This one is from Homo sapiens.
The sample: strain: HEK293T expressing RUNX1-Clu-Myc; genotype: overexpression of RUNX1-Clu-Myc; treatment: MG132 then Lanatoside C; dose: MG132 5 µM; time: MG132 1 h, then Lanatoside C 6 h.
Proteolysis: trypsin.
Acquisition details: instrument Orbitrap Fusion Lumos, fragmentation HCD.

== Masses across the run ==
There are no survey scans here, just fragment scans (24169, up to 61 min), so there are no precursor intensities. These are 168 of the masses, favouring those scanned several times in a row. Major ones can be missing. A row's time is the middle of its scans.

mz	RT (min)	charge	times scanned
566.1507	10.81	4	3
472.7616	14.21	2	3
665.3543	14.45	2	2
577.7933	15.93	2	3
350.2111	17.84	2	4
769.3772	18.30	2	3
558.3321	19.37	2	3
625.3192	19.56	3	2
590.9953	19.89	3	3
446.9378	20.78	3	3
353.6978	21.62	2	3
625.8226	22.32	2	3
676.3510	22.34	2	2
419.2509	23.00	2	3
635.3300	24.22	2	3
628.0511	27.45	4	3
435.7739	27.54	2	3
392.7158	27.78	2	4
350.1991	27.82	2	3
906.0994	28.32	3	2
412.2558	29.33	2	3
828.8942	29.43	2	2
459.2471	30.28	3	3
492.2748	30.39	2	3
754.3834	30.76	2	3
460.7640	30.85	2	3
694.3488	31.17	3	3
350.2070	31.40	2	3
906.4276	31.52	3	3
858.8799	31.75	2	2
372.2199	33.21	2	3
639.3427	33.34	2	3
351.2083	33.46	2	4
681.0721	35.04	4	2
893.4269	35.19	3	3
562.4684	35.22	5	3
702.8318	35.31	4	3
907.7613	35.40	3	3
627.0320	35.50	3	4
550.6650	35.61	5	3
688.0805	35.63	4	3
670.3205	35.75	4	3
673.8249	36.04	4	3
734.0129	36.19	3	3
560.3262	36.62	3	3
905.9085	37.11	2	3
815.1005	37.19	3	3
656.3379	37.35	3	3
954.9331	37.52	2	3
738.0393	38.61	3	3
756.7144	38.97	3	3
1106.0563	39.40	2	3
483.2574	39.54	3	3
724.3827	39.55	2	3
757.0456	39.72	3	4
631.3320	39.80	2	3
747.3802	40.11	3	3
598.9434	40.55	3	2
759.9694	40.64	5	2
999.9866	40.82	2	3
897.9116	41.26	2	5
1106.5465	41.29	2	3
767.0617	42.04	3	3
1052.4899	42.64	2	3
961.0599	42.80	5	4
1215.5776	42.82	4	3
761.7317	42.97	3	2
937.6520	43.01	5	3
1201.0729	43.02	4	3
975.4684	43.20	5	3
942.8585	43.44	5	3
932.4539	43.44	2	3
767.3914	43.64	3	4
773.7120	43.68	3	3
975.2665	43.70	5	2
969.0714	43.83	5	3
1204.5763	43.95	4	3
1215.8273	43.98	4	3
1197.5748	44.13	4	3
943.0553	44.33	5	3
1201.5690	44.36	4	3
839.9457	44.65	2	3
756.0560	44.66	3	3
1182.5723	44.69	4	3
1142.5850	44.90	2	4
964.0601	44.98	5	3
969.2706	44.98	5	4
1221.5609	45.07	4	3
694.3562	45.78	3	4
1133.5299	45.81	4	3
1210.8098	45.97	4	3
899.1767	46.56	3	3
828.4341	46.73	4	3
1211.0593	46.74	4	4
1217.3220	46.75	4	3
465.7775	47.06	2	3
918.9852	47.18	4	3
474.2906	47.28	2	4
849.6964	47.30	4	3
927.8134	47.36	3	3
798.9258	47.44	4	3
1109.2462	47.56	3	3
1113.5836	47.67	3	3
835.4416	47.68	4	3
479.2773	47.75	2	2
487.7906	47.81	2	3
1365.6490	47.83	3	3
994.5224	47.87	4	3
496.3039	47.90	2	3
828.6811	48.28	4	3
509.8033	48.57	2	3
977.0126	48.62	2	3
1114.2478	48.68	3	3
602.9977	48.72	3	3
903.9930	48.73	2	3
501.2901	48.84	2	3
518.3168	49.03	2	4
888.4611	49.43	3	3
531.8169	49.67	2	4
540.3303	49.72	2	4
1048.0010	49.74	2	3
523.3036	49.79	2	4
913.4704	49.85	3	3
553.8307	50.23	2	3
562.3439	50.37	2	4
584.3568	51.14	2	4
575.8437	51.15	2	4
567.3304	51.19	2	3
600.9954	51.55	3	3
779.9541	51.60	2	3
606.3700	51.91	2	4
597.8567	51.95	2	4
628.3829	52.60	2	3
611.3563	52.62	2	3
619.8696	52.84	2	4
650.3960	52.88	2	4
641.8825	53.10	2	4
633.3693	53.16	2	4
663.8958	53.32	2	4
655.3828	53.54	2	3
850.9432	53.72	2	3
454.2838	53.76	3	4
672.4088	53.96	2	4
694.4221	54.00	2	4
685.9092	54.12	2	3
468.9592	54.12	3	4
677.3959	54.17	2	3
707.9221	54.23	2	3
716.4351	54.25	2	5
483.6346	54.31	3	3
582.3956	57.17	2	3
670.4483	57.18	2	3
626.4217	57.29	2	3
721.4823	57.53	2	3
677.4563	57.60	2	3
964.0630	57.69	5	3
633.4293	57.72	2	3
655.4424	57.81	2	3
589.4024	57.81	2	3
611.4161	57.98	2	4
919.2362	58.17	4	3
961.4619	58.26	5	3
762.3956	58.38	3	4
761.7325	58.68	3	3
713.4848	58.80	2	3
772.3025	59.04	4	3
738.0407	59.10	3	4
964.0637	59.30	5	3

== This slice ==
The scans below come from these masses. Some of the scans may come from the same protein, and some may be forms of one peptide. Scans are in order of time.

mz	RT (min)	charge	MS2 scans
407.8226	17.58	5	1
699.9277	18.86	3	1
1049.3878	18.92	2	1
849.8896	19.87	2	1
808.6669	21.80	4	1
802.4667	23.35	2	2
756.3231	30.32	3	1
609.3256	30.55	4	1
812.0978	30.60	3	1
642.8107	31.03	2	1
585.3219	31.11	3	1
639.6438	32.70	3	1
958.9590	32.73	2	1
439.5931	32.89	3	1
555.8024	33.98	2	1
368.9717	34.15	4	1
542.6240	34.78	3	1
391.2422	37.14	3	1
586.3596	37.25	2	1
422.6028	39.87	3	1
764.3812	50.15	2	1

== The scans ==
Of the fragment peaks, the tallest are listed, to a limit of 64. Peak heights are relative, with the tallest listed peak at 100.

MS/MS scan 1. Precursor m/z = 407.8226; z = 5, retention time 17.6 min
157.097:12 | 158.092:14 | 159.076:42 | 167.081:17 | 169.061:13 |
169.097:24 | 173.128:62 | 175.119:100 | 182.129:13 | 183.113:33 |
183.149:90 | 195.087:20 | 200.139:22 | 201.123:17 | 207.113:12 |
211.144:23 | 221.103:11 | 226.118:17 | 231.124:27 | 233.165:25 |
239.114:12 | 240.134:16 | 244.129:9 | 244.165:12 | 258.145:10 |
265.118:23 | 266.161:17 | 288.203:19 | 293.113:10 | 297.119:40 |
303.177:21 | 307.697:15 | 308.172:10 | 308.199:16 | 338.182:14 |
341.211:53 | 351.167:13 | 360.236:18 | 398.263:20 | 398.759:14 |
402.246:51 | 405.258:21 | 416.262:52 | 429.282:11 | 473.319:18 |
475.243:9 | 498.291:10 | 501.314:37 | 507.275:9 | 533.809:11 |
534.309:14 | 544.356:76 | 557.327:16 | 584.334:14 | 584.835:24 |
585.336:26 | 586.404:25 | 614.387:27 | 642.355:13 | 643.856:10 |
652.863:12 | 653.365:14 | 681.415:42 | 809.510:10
Interpreted peaks:
- 175.119: y1
- 544.356: y4
- 341.211: y5++
- 416.262: y3
- 159.076: b2
- 681.415: y5
- 303.177: y2
- 405.258: y6++
- 226.118: internal-TAA-H2O
- 158.092: y1-NH3
- 653.365: y11++ M+1
- 584.334: y10++
- 534.309: y9++ M+1
- 652.863: y11++
- 533.809: y9++
- 498.291: y8++
- 643.856: y11-H2O++
- 809.510: y6
- 507.275: y13+++
- 244.129: internal-TAA
Peptide: ASPLFSQHTAADKHKLQR
Certainty: 99%

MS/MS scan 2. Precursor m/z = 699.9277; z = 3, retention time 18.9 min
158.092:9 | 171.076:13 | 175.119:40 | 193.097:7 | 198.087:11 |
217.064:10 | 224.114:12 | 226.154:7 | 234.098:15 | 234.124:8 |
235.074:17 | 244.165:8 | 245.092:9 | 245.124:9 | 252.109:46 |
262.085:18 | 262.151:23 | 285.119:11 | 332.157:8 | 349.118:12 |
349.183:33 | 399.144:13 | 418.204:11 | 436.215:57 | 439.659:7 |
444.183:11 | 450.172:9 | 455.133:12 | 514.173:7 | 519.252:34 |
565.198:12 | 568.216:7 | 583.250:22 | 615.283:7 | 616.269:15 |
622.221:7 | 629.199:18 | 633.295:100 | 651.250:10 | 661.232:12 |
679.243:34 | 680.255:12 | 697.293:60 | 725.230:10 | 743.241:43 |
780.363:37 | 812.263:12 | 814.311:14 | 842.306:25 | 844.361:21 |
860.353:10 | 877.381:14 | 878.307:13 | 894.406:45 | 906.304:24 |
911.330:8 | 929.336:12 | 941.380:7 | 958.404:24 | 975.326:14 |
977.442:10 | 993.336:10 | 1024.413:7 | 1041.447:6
Interpreted peaks:
- 436.215: y4
- 252.109: b3
- 743.241: b8
- 175.119: y1
- 679.243: b8-CH4SO
- 349.183: y3
- 842.306: b9-CH4SO
- 906.304: b9
- 262.151: y2
- 629.199: b6
- 234.098: b3-H2O
- 975.326: b10-H2O
- 878.307: a9
- 399.144: b4
- 224.114: a3
- 565.198: b6-CH4SO
- 929.336: b10-CH4SO
- 418.204: y4-H2O
- 860.353: y7
- 725.230: b8-H2O
- 993.336: b10
- 158.092: y1-NH3
- 450.172: b5-CH4SO
- 245.124: y2-NH3
- 332.157: y3-NH3
- 514.173: b5
- 622.221: b7-CH4SO
Peptide: GGHM(ox)DDGGYSMNFNM(diox)SSSR
Certainty: 70%
Next best: GGHM(ox)DDGGYSM(diox)NFNMSSSR (15%); other (15%)

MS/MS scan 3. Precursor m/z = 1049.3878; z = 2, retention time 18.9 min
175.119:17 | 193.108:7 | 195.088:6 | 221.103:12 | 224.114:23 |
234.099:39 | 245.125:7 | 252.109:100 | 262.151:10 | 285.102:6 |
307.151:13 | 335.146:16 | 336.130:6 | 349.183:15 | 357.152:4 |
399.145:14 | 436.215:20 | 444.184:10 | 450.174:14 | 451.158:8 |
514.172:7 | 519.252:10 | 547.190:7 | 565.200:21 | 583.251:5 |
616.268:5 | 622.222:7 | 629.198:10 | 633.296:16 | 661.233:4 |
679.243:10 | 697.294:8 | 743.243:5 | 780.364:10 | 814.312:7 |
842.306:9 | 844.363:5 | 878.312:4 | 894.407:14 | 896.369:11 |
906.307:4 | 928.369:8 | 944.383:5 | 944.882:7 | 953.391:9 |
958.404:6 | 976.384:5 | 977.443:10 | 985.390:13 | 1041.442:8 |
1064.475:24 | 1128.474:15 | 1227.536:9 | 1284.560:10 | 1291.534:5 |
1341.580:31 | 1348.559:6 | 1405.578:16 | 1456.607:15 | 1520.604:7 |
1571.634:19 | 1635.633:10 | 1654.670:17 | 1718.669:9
Interpreted peaks:
- 252.109: b3
- 234.099: b3-H2O
- 224.114: a3
- 565.200: b6-CH4SO
- 436.215: y4
- 175.119: y1
- 335.146: b4-CH4SO
- 349.183: y3
- 399.145: b4
- 450.174: b5-CH4SO
- 262.151: y2
- 679.243: b8-CH4SO
- 629.198: b6
- 842.306: b9-CH4SO
- 622.222: b7-CH4SO
- 245.125: y2-NH3
- 514.172: b5
- 743.243: b8
- 906.307: b9
- 878.312: a9
Peptide: GGHM(ox)DDGGYSM(diox)NFNMSSSR
Certainty: 55%
Next best: GGHM(ox)DDGGYSMNFNM(diox)SSSR (20%); GGHMDDGGYSM(diox)NFNM(ox)SSSR (10%)

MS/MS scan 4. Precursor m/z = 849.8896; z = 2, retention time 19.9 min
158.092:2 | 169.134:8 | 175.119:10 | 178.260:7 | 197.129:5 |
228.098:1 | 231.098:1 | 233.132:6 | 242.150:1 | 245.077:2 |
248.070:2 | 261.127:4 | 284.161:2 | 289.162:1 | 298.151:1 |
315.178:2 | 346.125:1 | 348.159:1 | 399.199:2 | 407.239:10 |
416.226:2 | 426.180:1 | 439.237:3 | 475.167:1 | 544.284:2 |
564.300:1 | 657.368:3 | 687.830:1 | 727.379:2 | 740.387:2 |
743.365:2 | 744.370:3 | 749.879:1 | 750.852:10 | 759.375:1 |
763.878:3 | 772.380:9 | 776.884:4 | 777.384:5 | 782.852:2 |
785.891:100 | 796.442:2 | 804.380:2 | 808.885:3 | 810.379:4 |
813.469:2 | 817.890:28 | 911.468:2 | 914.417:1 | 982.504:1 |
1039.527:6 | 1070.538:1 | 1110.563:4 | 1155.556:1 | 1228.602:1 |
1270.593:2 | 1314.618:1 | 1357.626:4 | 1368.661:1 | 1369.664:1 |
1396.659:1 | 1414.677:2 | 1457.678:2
Interpreted peaks: -
Peptide: unknown

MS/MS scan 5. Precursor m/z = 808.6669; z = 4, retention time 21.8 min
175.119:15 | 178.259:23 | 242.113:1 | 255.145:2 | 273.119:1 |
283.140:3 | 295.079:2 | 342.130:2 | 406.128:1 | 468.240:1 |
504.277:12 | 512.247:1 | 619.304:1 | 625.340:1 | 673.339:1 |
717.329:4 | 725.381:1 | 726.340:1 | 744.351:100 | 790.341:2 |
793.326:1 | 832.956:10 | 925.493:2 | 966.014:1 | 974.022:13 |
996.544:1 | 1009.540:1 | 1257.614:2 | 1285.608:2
Interpreted peaks:
- 175.119: y1
- 974.022: y20++
- 832.956: y17++
- 283.140: internal-QPG
- 925.493: y19++
- 1257.614: a14
- 1285.608: b14
- 255.145: y2-NH3
- 625.340: b6
- 512.247: b11-NH3++
- 996.544: y10
- 1009.540: y21++
- 468.240: b10-H2O++
- 242.113: b3
Peptide: SPGVRQPGSSSSSAPGQPSTGVARPTVSSGPVPR
Certainty: 60%
Next best: other (40%)

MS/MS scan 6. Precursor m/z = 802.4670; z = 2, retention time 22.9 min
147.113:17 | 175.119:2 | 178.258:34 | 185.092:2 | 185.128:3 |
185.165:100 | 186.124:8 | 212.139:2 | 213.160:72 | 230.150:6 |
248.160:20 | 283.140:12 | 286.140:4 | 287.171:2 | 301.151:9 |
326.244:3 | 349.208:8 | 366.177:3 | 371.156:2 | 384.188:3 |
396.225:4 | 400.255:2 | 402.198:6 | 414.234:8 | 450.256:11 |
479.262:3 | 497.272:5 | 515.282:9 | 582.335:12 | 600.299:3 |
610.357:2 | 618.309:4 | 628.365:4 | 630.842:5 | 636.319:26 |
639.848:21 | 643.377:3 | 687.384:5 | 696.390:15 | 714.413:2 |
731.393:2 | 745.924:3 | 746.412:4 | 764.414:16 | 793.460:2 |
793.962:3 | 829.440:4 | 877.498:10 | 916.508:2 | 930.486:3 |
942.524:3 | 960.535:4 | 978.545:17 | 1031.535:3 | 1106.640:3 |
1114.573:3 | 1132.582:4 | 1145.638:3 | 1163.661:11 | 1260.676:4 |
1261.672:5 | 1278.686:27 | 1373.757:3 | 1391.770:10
Interpreted peaks:
- 185.165: a2
- 213.160: b2
- 1278.686: y9
- 639.848: y9++
- 764.414: b6
- 696.390: y10++
- 877.498: b7
- 1391.770: y10
- 687.384: y10-H2O++
- 630.842: y9-H2O++
- 1261.672: y9-NH3
- 1260.676: y9-H2O
- 793.962: parent-H2O++ M+1
- 1373.757: y10-H2O
- 326.244: b3
- 175.119: y1
- 793.460: parent-H2O++
Peptide: VLLHWDLLRWPR
Certainty: 65%
Next best: other (35%)

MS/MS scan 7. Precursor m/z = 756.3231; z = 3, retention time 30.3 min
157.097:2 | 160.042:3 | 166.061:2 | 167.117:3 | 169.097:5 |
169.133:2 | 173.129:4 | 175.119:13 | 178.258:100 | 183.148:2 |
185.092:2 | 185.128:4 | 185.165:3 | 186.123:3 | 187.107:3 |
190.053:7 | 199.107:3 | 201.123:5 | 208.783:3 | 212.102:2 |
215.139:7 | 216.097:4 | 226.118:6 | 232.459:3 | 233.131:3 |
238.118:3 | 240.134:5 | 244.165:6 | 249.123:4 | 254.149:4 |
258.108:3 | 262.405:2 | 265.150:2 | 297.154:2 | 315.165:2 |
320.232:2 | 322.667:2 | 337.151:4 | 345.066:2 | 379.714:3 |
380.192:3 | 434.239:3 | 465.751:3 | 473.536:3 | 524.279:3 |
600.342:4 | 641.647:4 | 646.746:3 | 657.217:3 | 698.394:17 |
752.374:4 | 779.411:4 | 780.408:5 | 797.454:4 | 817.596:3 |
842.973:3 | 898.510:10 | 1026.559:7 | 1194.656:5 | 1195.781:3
Interpreted peaks: -
Peptide: not identified

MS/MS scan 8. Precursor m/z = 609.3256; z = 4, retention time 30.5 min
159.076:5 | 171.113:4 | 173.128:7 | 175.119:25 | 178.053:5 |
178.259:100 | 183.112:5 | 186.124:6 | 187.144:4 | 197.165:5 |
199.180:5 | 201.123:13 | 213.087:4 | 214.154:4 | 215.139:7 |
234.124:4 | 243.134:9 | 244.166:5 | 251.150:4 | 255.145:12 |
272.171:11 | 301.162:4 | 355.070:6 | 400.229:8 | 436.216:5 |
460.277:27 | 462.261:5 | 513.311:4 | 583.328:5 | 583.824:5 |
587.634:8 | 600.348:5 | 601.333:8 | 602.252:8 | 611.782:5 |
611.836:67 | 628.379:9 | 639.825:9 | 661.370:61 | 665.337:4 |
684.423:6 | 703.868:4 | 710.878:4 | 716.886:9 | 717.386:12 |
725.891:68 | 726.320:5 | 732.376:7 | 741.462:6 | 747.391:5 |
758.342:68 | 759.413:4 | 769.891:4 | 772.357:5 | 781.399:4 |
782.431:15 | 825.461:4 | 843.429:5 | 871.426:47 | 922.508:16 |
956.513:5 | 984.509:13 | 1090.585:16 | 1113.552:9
Interpreted peaks:
- 758.342: b7
- 725.891: y14++
- 611.836: y12++
- 661.370: y13++
- 871.426: b8
- 175.119: y1
- 922.508: y9
- 782.431: y15++
- 984.509: b9
- 717.386: y14-H2O++ M+1
- 255.145: y2-NH3
- 272.171: y2
- 716.886: y14-H2O++
- 1113.552: b10
- 243.134: internal-LE
- 400.229: b4
- 215.139: internal-LE-CO
- 583.328: y11++
- 956.513: a9
- 436.216: b8++
- 600.348: y5
- 843.429: a8
- 159.076: internal-AS
- 301.162: internal-GSR
- 825.461: y8
- 513.311: y4
Peptide: GVSRNEDLLEVGSRPGPASQLPR
Certainty: 99%

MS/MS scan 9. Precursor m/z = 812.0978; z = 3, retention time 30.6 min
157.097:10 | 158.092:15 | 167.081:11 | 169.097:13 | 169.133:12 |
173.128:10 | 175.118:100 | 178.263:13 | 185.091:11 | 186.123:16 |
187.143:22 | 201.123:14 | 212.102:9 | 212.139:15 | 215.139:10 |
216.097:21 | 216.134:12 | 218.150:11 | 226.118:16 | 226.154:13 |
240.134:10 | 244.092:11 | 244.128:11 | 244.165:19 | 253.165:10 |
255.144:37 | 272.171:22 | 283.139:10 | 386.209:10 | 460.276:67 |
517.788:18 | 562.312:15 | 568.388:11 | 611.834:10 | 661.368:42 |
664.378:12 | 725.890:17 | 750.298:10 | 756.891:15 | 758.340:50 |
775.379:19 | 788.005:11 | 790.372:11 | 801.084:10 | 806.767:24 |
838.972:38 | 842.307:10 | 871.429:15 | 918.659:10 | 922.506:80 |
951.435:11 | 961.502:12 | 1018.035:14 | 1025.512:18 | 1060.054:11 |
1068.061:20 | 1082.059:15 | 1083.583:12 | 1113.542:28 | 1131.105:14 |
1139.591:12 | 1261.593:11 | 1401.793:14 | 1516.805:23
The same neutral mass as scan 8, in a different charge state and at about the same time. Recurring here: scan 8's b8, b10, y1, y2, y9, y12++, y13++ and y14++.
Interpreted peaks:
- 175.118: y1
- 922.506: y9
- 758.340: b7
- 661.368: y13++
- 838.972: y16++
- 255.144: y2-NH3
- 1113.542: b10
- 272.171: y2
- 216.097: internal-SQ
- 1025.512: b20++
- 725.890: y14++
- 226.118: b3-H2O
- 158.092: y1-NH3
- 871.429: b8
- 756.891: b14++
- 1082.059: b21++
- 1018.035: y19++
- 169.097: internal-PA
- 216.134: a3
- 1139.591: y21++
- 244.092: internal-NE
- 244.128: b3
- 157.097: b2
- 611.834: y12++
Peptide: GVSRNEDLLEVGSRPGPASQLPR
Certainty: 99%

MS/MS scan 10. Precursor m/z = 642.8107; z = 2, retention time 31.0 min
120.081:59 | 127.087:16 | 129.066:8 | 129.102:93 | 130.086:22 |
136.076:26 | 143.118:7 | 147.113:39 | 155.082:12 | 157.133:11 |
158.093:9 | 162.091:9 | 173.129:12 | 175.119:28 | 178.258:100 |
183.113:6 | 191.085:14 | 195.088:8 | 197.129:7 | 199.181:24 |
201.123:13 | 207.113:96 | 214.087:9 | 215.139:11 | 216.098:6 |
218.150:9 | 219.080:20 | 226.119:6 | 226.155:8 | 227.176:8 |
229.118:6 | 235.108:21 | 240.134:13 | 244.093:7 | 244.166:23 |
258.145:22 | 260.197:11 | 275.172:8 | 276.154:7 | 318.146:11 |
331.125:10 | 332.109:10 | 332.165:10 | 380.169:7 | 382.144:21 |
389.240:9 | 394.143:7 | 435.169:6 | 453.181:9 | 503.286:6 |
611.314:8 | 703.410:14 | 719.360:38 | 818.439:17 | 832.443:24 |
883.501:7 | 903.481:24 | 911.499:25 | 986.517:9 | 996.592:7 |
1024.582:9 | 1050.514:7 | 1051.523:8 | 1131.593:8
Interpreted peaks:
- 207.113: a2
- 129.102: y1-H2O
- 120.081: imm F
- 147.113: y1
- 719.360: y6
- 903.481: y8
- 832.443: y7
- 130.086: y1-NH3
- 258.145: y2-H2O
- 382.144: b3
- 235.108: b2
- 318.146: b3-CH4SO
- 332.165: internal-M(ox)AL
- 331.125: internal-SQD
- 986.517: y9-CH4SO
- 389.240: y3
- 453.181: b4
- 1051.523: y9 M+1
- 1050.514: y9
- 276.154: y2
- 435.169: b4-H2O
Peptide: SFM(ox)ALSQDIQ(deam)K
Certainty: 65%
Next best: SFM(ox)ALSQ(deam)DIQK (30%)

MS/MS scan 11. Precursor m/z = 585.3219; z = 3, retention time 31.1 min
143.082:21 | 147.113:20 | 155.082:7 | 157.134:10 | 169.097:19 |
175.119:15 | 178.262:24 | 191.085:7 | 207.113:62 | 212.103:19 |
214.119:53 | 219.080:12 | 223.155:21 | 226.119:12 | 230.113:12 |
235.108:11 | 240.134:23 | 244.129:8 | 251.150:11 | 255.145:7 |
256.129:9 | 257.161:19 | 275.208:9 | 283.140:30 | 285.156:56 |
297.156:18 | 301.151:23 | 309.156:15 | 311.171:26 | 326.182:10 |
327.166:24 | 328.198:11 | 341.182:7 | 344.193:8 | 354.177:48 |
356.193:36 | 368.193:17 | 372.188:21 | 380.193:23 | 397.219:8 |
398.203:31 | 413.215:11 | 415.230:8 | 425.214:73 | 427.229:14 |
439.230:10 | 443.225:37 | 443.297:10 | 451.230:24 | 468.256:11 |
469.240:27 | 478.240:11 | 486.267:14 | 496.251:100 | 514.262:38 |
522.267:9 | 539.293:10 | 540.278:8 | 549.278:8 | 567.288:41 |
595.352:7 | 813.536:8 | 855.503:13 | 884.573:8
Interpreted peaks:
- 207.113: a2
- 147.113: y1
- 235.108: b2
- 275.208: y2
Peptide: SFM(ox)ALSQDIQKTIKK
Certainty: 60%
Next best: other (40%)

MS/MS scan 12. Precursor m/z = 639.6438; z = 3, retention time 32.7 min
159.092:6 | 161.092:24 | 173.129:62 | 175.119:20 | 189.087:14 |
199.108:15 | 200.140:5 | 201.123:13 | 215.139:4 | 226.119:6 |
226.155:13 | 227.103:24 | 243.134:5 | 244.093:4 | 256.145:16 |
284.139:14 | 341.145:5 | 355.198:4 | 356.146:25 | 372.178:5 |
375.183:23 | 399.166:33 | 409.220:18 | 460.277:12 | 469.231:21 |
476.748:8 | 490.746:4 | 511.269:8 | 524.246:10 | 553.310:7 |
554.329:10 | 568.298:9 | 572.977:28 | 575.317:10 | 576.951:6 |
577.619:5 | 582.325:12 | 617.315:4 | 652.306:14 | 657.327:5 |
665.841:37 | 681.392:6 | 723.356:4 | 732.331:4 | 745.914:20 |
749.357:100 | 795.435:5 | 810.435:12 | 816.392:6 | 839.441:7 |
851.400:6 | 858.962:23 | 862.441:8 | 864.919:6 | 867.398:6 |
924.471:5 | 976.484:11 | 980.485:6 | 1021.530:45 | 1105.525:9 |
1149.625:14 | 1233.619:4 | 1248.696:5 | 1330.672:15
Interpreted peaks:
- 749.357: y6
- 665.841: y11++
- 399.166: internal-PWD
- 161.092: a2
- 375.183: y6++
- 175.119: y1
- 409.220: y3
- 1330.672: y11
- 652.306: y5
- 189.087: b2
- 582.325: internal-PKENL
- 976.484: y8
- 524.246: y4
- 1105.525: y9
- 862.441: y7
- 864.919: y14++
- 159.092: imm W
- 816.392: y13++
- 576.951: y14+++
- 341.145: internal-PQD
- 657.327: y11-NH3++
- 1233.619: y10
- 732.331: y6-NH3
- 723.356: y12++
- 617.315: y10++
- 355.198: internal-PKE
Peptide: TSPWDPKENLPQDYAR
Certainty: 99%
Probable co-eluting peptide: TVPEELVKPEELSKYR (3+), giving b2 201.123, y4 553.310, y6 795.435, y8 1021.530, y9 1149.625, y10 1248.696

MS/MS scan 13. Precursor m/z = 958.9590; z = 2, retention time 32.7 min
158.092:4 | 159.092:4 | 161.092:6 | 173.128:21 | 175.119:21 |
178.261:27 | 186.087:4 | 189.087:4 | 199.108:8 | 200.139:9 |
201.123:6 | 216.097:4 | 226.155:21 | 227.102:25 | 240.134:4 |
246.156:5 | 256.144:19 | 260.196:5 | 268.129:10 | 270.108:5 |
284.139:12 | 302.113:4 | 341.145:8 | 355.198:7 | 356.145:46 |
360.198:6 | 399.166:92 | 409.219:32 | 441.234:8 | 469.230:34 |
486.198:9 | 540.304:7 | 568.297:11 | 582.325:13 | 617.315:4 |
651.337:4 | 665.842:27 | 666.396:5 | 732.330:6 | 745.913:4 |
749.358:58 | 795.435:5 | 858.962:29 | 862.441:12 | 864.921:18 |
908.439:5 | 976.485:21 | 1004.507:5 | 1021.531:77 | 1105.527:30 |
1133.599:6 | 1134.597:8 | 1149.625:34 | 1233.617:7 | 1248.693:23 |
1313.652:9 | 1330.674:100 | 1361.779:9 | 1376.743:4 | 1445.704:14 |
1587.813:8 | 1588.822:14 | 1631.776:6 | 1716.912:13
The same neutral mass as scan 12, in a different charge state and at about the same time. The peaks in common include scan 12's y7, y8, y9, y10, y10++, y11, y11++ and y14++.
Interpreted peaks:
- 1330.674: y11
- 399.166: internal-PWD
- 749.358: y6
- 409.219: y3
- 1105.527: y9
- 665.842: y11++
- 175.119: y1
- 976.485: y8
- 864.921: y14++
- 1445.704: y12
- 582.325: internal-PKENL
- 862.441: y7
- 268.129: b3-H2O
- 486.198: internal-SPWD
- 1313.652: y11-NH3
- 341.145: internal-PQD
- 355.198: internal-PKE
- 1233.617: y10
- 732.330: y6-NH3
- 1631.776: y13
- 161.092: a2
- 246.156: y2
- 908.439: y15++
- 159.092: imm W
- 189.087: b2
- 158.092: y1-NH3
- 617.315: y10++
Peptide: TSPWDPKENLPQDYAR
Certainty: 99%
Probable co-eluting peptide: TVPEELVKPEELSKYR (2+), giving b2 201.123, y5 666.396, y6 795.435, y8 1021.531, y9 1149.625, y10 1248.693, y11 1361.779, y14 1716.912

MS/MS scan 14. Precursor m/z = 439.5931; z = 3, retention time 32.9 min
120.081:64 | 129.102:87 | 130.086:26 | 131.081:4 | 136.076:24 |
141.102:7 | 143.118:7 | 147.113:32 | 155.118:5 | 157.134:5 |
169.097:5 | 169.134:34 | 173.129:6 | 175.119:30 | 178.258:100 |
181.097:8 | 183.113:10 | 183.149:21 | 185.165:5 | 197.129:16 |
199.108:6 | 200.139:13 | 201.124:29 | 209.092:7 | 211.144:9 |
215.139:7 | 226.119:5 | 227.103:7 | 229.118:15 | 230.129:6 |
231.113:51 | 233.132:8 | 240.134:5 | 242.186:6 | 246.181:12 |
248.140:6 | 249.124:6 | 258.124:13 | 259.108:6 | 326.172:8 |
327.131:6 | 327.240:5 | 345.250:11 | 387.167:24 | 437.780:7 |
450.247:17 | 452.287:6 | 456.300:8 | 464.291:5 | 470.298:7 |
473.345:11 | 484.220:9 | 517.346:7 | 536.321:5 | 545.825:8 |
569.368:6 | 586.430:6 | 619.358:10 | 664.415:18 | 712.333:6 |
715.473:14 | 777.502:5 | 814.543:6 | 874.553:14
Interpreted peaks:
- 129.102: y1-H2O
- 120.081: imm F
- 147.113: y1
- 130.086: y1-NH3
- 387.167: b3-H2O
- 715.473: y6
- 258.124: b2-H2O
- 246.181: y2
- 473.345: y4
- 345.250: y3
- 484.220: b4-H2O
- 326.172: internal-EPV
- 456.300: y8++
- 470.298: internal-VEIK
- 586.430: y5
- 248.140: a2
- 814.543: y7
- 173.129: y3++
- 259.108: b2-NH3
- 712.333: b6-H2O
- 327.240: y3-H2O
Peptide: QFEPVEIKVVK at M+1
Certainty: 99%

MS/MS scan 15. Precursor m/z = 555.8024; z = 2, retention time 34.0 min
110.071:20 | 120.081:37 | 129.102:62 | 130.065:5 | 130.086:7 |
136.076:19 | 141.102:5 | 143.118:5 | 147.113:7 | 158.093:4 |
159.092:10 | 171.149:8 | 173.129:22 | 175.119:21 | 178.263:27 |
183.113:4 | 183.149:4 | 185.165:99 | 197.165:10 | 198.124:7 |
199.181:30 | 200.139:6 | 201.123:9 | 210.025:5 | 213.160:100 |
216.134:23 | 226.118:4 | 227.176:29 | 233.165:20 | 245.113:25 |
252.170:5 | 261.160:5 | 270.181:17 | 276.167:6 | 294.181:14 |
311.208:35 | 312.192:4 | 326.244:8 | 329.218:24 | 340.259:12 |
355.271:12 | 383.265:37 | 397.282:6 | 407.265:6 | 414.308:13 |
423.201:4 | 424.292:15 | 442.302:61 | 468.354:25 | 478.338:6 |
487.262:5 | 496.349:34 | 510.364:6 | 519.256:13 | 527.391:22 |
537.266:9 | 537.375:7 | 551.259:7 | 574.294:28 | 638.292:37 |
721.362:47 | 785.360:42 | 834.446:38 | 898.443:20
Interpreted peaks:
- 213.160: b2
- 185.165: a2
- 721.362: y6-CH4SO
- 785.360: y6
- 834.446: y7-CH4SO
- 638.292: y5
- 120.081: imm F
- 574.294: y5-CH4SO
- 175.119: y1
- 898.443: y7
- 326.244: b3
- 551.259: y4
- 276.167: y2
- 487.262: y4-CH4SO
- 423.201: y3
- 158.093: y1-NH3
Peptide: VLIFSQM(ox)TR
Certainty: 99%

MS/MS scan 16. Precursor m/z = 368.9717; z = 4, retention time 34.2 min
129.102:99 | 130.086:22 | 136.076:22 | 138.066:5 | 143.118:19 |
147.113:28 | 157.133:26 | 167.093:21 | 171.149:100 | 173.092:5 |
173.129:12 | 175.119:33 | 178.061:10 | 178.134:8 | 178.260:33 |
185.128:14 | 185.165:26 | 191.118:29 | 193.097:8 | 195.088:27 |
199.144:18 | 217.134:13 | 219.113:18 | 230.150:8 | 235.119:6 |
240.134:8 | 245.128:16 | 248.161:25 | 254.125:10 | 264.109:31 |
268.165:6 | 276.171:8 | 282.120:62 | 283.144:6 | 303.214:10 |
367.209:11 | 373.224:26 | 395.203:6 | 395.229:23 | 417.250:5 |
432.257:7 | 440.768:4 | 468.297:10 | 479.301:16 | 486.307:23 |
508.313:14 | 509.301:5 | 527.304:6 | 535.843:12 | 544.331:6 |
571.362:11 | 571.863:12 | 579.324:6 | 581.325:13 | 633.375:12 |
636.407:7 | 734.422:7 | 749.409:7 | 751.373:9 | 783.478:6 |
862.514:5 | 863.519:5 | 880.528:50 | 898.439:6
Interpreted peaks:
- 171.149: a2
- 129.102: y1-H2O
- 282.120: internal-SGH
- 880.528: y7
- 264.109: internal-SGH-H2O
- 147.113: y1
- 373.224: internal-PFK
- 248.161: y2
- 395.229: y3
- 486.307: internal-PFKI
- 130.086: y1-NH3
- 199.144: b2
- 508.313: y4
- 581.325: y10++
- 633.375: internal-PFKIF
- 230.150: y2-H2O
- 734.422: internal-PFKIFT
- 636.407: y5
- 432.257: y7-NH3++
- 783.478: y6
- 395.203: internal-LSGH
- 509.301: y8++
- 863.519: y7-H2O M+1
- 862.514: y7-H2O
- 440.768: y7++
Peptide: VVLSGHPFKIFTK
Certainty: 99%

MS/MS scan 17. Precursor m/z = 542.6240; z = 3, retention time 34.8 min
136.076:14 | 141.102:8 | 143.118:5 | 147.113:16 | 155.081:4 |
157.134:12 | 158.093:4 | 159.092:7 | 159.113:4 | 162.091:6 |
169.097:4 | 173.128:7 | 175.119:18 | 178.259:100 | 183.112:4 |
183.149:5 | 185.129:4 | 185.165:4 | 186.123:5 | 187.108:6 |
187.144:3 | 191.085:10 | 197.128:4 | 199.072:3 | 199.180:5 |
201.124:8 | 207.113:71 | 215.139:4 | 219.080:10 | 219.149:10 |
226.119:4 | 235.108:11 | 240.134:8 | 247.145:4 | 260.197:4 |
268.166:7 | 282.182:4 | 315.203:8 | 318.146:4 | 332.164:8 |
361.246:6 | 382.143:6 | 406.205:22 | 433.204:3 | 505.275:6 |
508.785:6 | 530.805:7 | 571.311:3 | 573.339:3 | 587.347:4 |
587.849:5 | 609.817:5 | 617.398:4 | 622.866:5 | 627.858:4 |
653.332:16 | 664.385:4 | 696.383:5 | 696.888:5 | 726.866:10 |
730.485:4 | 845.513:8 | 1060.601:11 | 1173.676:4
Interpreted peaks:
- 207.113: a2
- 147.113: y1
- 235.108: b2
- 1060.601: y9
- 332.164: internal-M(ox)AL
- 845.513: y7
- 530.805: y9++
- 361.246: y3
- 382.143: b3
- 696.888: y12++ M+1
- 622.866: y11++
- 587.849: y10++ M+1
- 696.383: y12++
- 617.398: y5
- 587.347: y10++
- 1173.676: y10
- 730.485: y6
- 260.197: y2
- 318.146: b3-CH4SO
- 664.385: y12-CH4SO++
Peptide: SFM(ox)ALSQDIQKTIK
Certainty: 99%

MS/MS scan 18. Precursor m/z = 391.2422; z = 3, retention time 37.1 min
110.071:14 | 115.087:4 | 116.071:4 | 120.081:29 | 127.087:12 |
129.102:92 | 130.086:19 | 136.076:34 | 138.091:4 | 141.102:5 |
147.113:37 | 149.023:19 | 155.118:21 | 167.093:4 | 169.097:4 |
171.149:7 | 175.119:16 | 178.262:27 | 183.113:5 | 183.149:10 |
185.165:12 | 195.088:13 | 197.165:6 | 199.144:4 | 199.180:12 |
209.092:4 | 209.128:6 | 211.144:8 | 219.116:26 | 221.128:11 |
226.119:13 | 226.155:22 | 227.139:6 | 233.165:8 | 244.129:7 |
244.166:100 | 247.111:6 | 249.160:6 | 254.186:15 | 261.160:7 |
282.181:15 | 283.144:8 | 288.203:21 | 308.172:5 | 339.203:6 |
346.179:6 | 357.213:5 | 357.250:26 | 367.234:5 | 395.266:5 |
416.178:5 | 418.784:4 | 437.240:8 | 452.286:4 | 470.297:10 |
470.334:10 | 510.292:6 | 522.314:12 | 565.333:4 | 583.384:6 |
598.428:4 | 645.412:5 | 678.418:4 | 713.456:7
Interpreted peaks:
- 244.166: y2
- 129.102: y1-H2O
- 147.113: y1
- 219.116: a2
- 357.250: y3
- 226.155: y2-H2O
- 130.086: y1-NH3
- 282.181: b3-CH4SO
- 470.334: y4
- 470.297: internal-LDKL
- 713.456: y6
- 227.139: y2-NH3
- 346.179: b3
- 247.111: b2
- 510.292: b5-CH4SO
- 395.266: b4-CH4SO
- 357.213: internal-LDK
- 183.113: b2-CH4SO
- 598.428: y5
Peptide: M(ox)VVLDKLLPK
Certainty: 99%

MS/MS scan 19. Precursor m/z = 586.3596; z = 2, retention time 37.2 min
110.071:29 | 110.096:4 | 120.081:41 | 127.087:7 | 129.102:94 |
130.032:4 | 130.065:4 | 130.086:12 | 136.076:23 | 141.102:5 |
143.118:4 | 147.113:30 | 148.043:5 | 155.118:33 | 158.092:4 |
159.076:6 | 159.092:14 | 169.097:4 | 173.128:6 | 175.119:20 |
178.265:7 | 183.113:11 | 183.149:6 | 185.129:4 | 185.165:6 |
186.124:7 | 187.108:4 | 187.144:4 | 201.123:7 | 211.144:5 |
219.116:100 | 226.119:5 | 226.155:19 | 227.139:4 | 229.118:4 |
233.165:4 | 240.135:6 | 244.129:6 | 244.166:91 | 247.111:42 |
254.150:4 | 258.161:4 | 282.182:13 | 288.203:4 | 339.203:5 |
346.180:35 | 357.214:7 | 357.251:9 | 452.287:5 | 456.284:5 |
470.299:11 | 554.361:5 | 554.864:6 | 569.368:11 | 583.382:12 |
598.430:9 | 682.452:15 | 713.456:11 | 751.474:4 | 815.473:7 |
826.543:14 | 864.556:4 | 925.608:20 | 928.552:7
The same neutral mass as scan 18, in a different charge state and at about the same time. Recurring here: scan 18's b2, b3, y1, y2, y3, y5 and y6.
Interpreted peaks:
- 219.116: a2
- 129.102: y1-H2O
- 244.166: y2
- 247.111: b2
- 346.180: b3
- 147.113: y1
- 925.608: y8
- 226.155: y2-H2O
- 826.543: y7
- 282.182: b3-CH4SO
- 130.086: y1-NH3
- 183.113: b2-CH4SO
- 713.456: y6
- 470.299: internal-LDKL
- 357.251: y3
- 598.430: y5
- 201.123: internal-LD-CO
- 357.214: internal-LDK
- 815.473: b7
- 928.552: b8
- 183.149: internal-LP-CO
- 244.129: internal-DK
- 554.864: parent-CH4SO++ M+1
- 211.144: internal-LP
- 456.284: internal-VLDK
- 554.361: parent-CH4SO++
- 864.556: b8-CH4SO
- 751.474: b7-CH4SO
- 227.139: y2-NH3
- 229.118: internal-LD
Peptide: M(ox)VVLDKLLPK
Certainty: 99%

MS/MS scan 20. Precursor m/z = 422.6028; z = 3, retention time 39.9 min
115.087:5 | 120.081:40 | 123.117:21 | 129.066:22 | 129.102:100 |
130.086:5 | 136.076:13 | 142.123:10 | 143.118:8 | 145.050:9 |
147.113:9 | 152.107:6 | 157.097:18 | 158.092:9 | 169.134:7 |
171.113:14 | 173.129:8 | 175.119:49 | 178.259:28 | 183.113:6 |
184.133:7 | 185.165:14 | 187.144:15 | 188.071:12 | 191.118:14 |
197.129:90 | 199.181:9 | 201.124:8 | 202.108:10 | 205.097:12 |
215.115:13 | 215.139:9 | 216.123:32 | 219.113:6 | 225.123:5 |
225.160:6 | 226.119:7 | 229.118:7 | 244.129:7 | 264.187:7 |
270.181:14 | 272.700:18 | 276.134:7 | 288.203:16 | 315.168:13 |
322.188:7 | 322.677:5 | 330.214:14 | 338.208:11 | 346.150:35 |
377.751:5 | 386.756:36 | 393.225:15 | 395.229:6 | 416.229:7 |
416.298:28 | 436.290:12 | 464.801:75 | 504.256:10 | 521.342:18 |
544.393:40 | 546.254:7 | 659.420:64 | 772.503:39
Interpreted peaks:
- 129.102: internal-GV-CO
- 197.129: a2
- 464.801: y8++
- 659.420: y5
- 175.119: y1
- 544.393: y4
- 772.503: y6
- 386.756: y6++
- 416.298: y3
- 157.097: internal-GV
- 521.342: y9++
- 272.700: y4++
- 288.203: y2
- 270.181: internal-LGV
- 330.214: y5++
- 171.113: internal-LG
- 436.290: y7++
- 338.208: b3
- 158.092: y1-NH3
- 201.124: internal-ID-CO
- 143.118: internal-LG-CO
- 244.129: internal-DK
- 229.118: internal-ID
- 264.187: y4-NH3++
- 395.229: b4
- 225.123: b2
- 377.751: y6-H2O++
Peptide: (pyro)-QILGVIDKKLR
Certainty: 99%

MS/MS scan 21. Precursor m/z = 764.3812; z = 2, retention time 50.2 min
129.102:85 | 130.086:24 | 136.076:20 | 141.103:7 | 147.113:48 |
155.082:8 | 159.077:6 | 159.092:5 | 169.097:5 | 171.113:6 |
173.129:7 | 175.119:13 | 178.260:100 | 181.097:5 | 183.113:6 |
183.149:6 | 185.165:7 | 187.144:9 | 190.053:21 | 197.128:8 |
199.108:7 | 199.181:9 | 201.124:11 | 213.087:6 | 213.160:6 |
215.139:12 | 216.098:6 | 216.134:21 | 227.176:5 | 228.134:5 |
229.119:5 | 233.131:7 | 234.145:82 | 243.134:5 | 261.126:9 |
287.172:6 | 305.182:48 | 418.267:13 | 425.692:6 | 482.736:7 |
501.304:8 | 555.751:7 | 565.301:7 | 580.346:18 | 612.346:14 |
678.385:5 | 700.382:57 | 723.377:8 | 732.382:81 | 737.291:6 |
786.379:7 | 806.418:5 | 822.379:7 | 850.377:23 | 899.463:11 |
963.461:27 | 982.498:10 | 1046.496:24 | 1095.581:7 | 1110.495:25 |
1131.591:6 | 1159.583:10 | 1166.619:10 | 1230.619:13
Interpreted peaks:
- 129.102: y1-H2O
- 234.145: y2
- 732.382: parent-CH4SO++
- 305.182: y3
- 147.113: y1
- 963.461: b7
- 1110.495: b8
- 1046.496: b8-CH4SO
- 130.086: y1-NH3
- 850.377: b6
- 216.134: y2-H2O
- 190.053: b1
- 580.346: y10-CH4SO++
- 612.346: y10++
- 418.267: y4
- 1230.619: b10-CH4SO
- 899.463: b7-CH4SO
- 1159.583: b9-CH4SO
- 501.304: y5-CH4SO
- 786.379: b6-CH4SO
- 555.751: b8++
- 565.301: y5
- 822.379: a6
- 287.172: y3-H2O
- 425.692: b6++
- 737.291: b5
- 678.385: y6
Peptide: (ac)-M(ox)DFREILM(ox)IASK
Certainty: 99%

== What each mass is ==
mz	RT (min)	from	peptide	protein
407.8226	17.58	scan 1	ASPLFSQHTAADKHKLQR	TSR1
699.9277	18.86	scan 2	GGHM(ox)DDGGYSMNFNM(diox)SSSR (site uncertain)	RBMX (or a close relative)
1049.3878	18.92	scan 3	GGHM(ox)DDGGYSM(diox)NFNMSSSR (site uncertain)	RBMX (or a close relative)
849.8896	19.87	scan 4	unknown	-
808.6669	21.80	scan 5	SPGVRQPGSSSSSAPGQPSTGVARPTVSSGPVPR (uncertain)	SPTY2D1, if the peptide is right
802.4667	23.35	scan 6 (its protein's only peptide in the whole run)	VLLHWDLLRWPR (uncertain)	ABCA13, if the peptide is right (rests on one peptide)
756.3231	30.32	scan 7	unknown	-
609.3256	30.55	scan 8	GVSRNEDLLEVGSRPGPASQLPR	NSUN5
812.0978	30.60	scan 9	GVSRNEDLLEVGSRPGPASQLPR	NSUN5
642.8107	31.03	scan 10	SFM(ox)ALSQDIQ(deam)K (site uncertain)	CAPRIN1
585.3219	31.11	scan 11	SFM(ox)ALSQDIQKTIKK (uncertain)	CAPRIN1, if the peptide is right
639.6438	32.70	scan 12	TSPWDPKENLPQDYAR	TSR1
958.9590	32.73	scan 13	TSPWDPKENLPQDYAR	TSR1
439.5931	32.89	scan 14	QFEPVEIKVVK at M+1	SPTY2D1
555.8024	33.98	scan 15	VLIFSQM(ox)TR	SMARCA5 (or a close relative)
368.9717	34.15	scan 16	VVLSGHPFKIFTK	TSR1
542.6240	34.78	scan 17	SFM(ox)ALSQDIQKTIK	CAPRIN1
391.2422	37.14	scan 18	M(ox)VVLDKLLPK	SMARCA5
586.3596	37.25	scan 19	M(ox)VVLDKLLPK	SMARCA5
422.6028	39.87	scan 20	(pyro)-QILGVIDKKLR	CAPRIN1
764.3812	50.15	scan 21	(ac)-M(ox)DFREILM(ox)IASK	SPTY2D1

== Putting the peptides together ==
- Scans 1, 12, 13 and 16: 3 peptides of Pre-rRNA-processing protein TSR1 homolog (TSR1, Q2NL82). These scans cover residues 511-526, 625-642 and 697-709 of its 804 residues.
- Scans 10, 17 and 20: 3 peptides of Caprin-1 (CAPRIN1, Q14444). These scans cover residues 56-66 and 115-128 of its 709 residues. Scan 11 may belong here too.
- Scans 14 and 21: 2 peptides of Protein SPT2 homolog (SPTY2D1, Q68D10). These scans cover residues 1-12 and 180-190 of its 685 residues. Scan 5 may belong here too.
- Scans 15, 18 and 19: 2 peptides of SWI/SNF-related matrix-associated actin-dependent regulator of chromatin subfamily A member 5 (SMARCA5, O60264). These scans cover residues 485-494 and 502-510 of its 1052 residues. 1 of the peptides could also come from a close relative.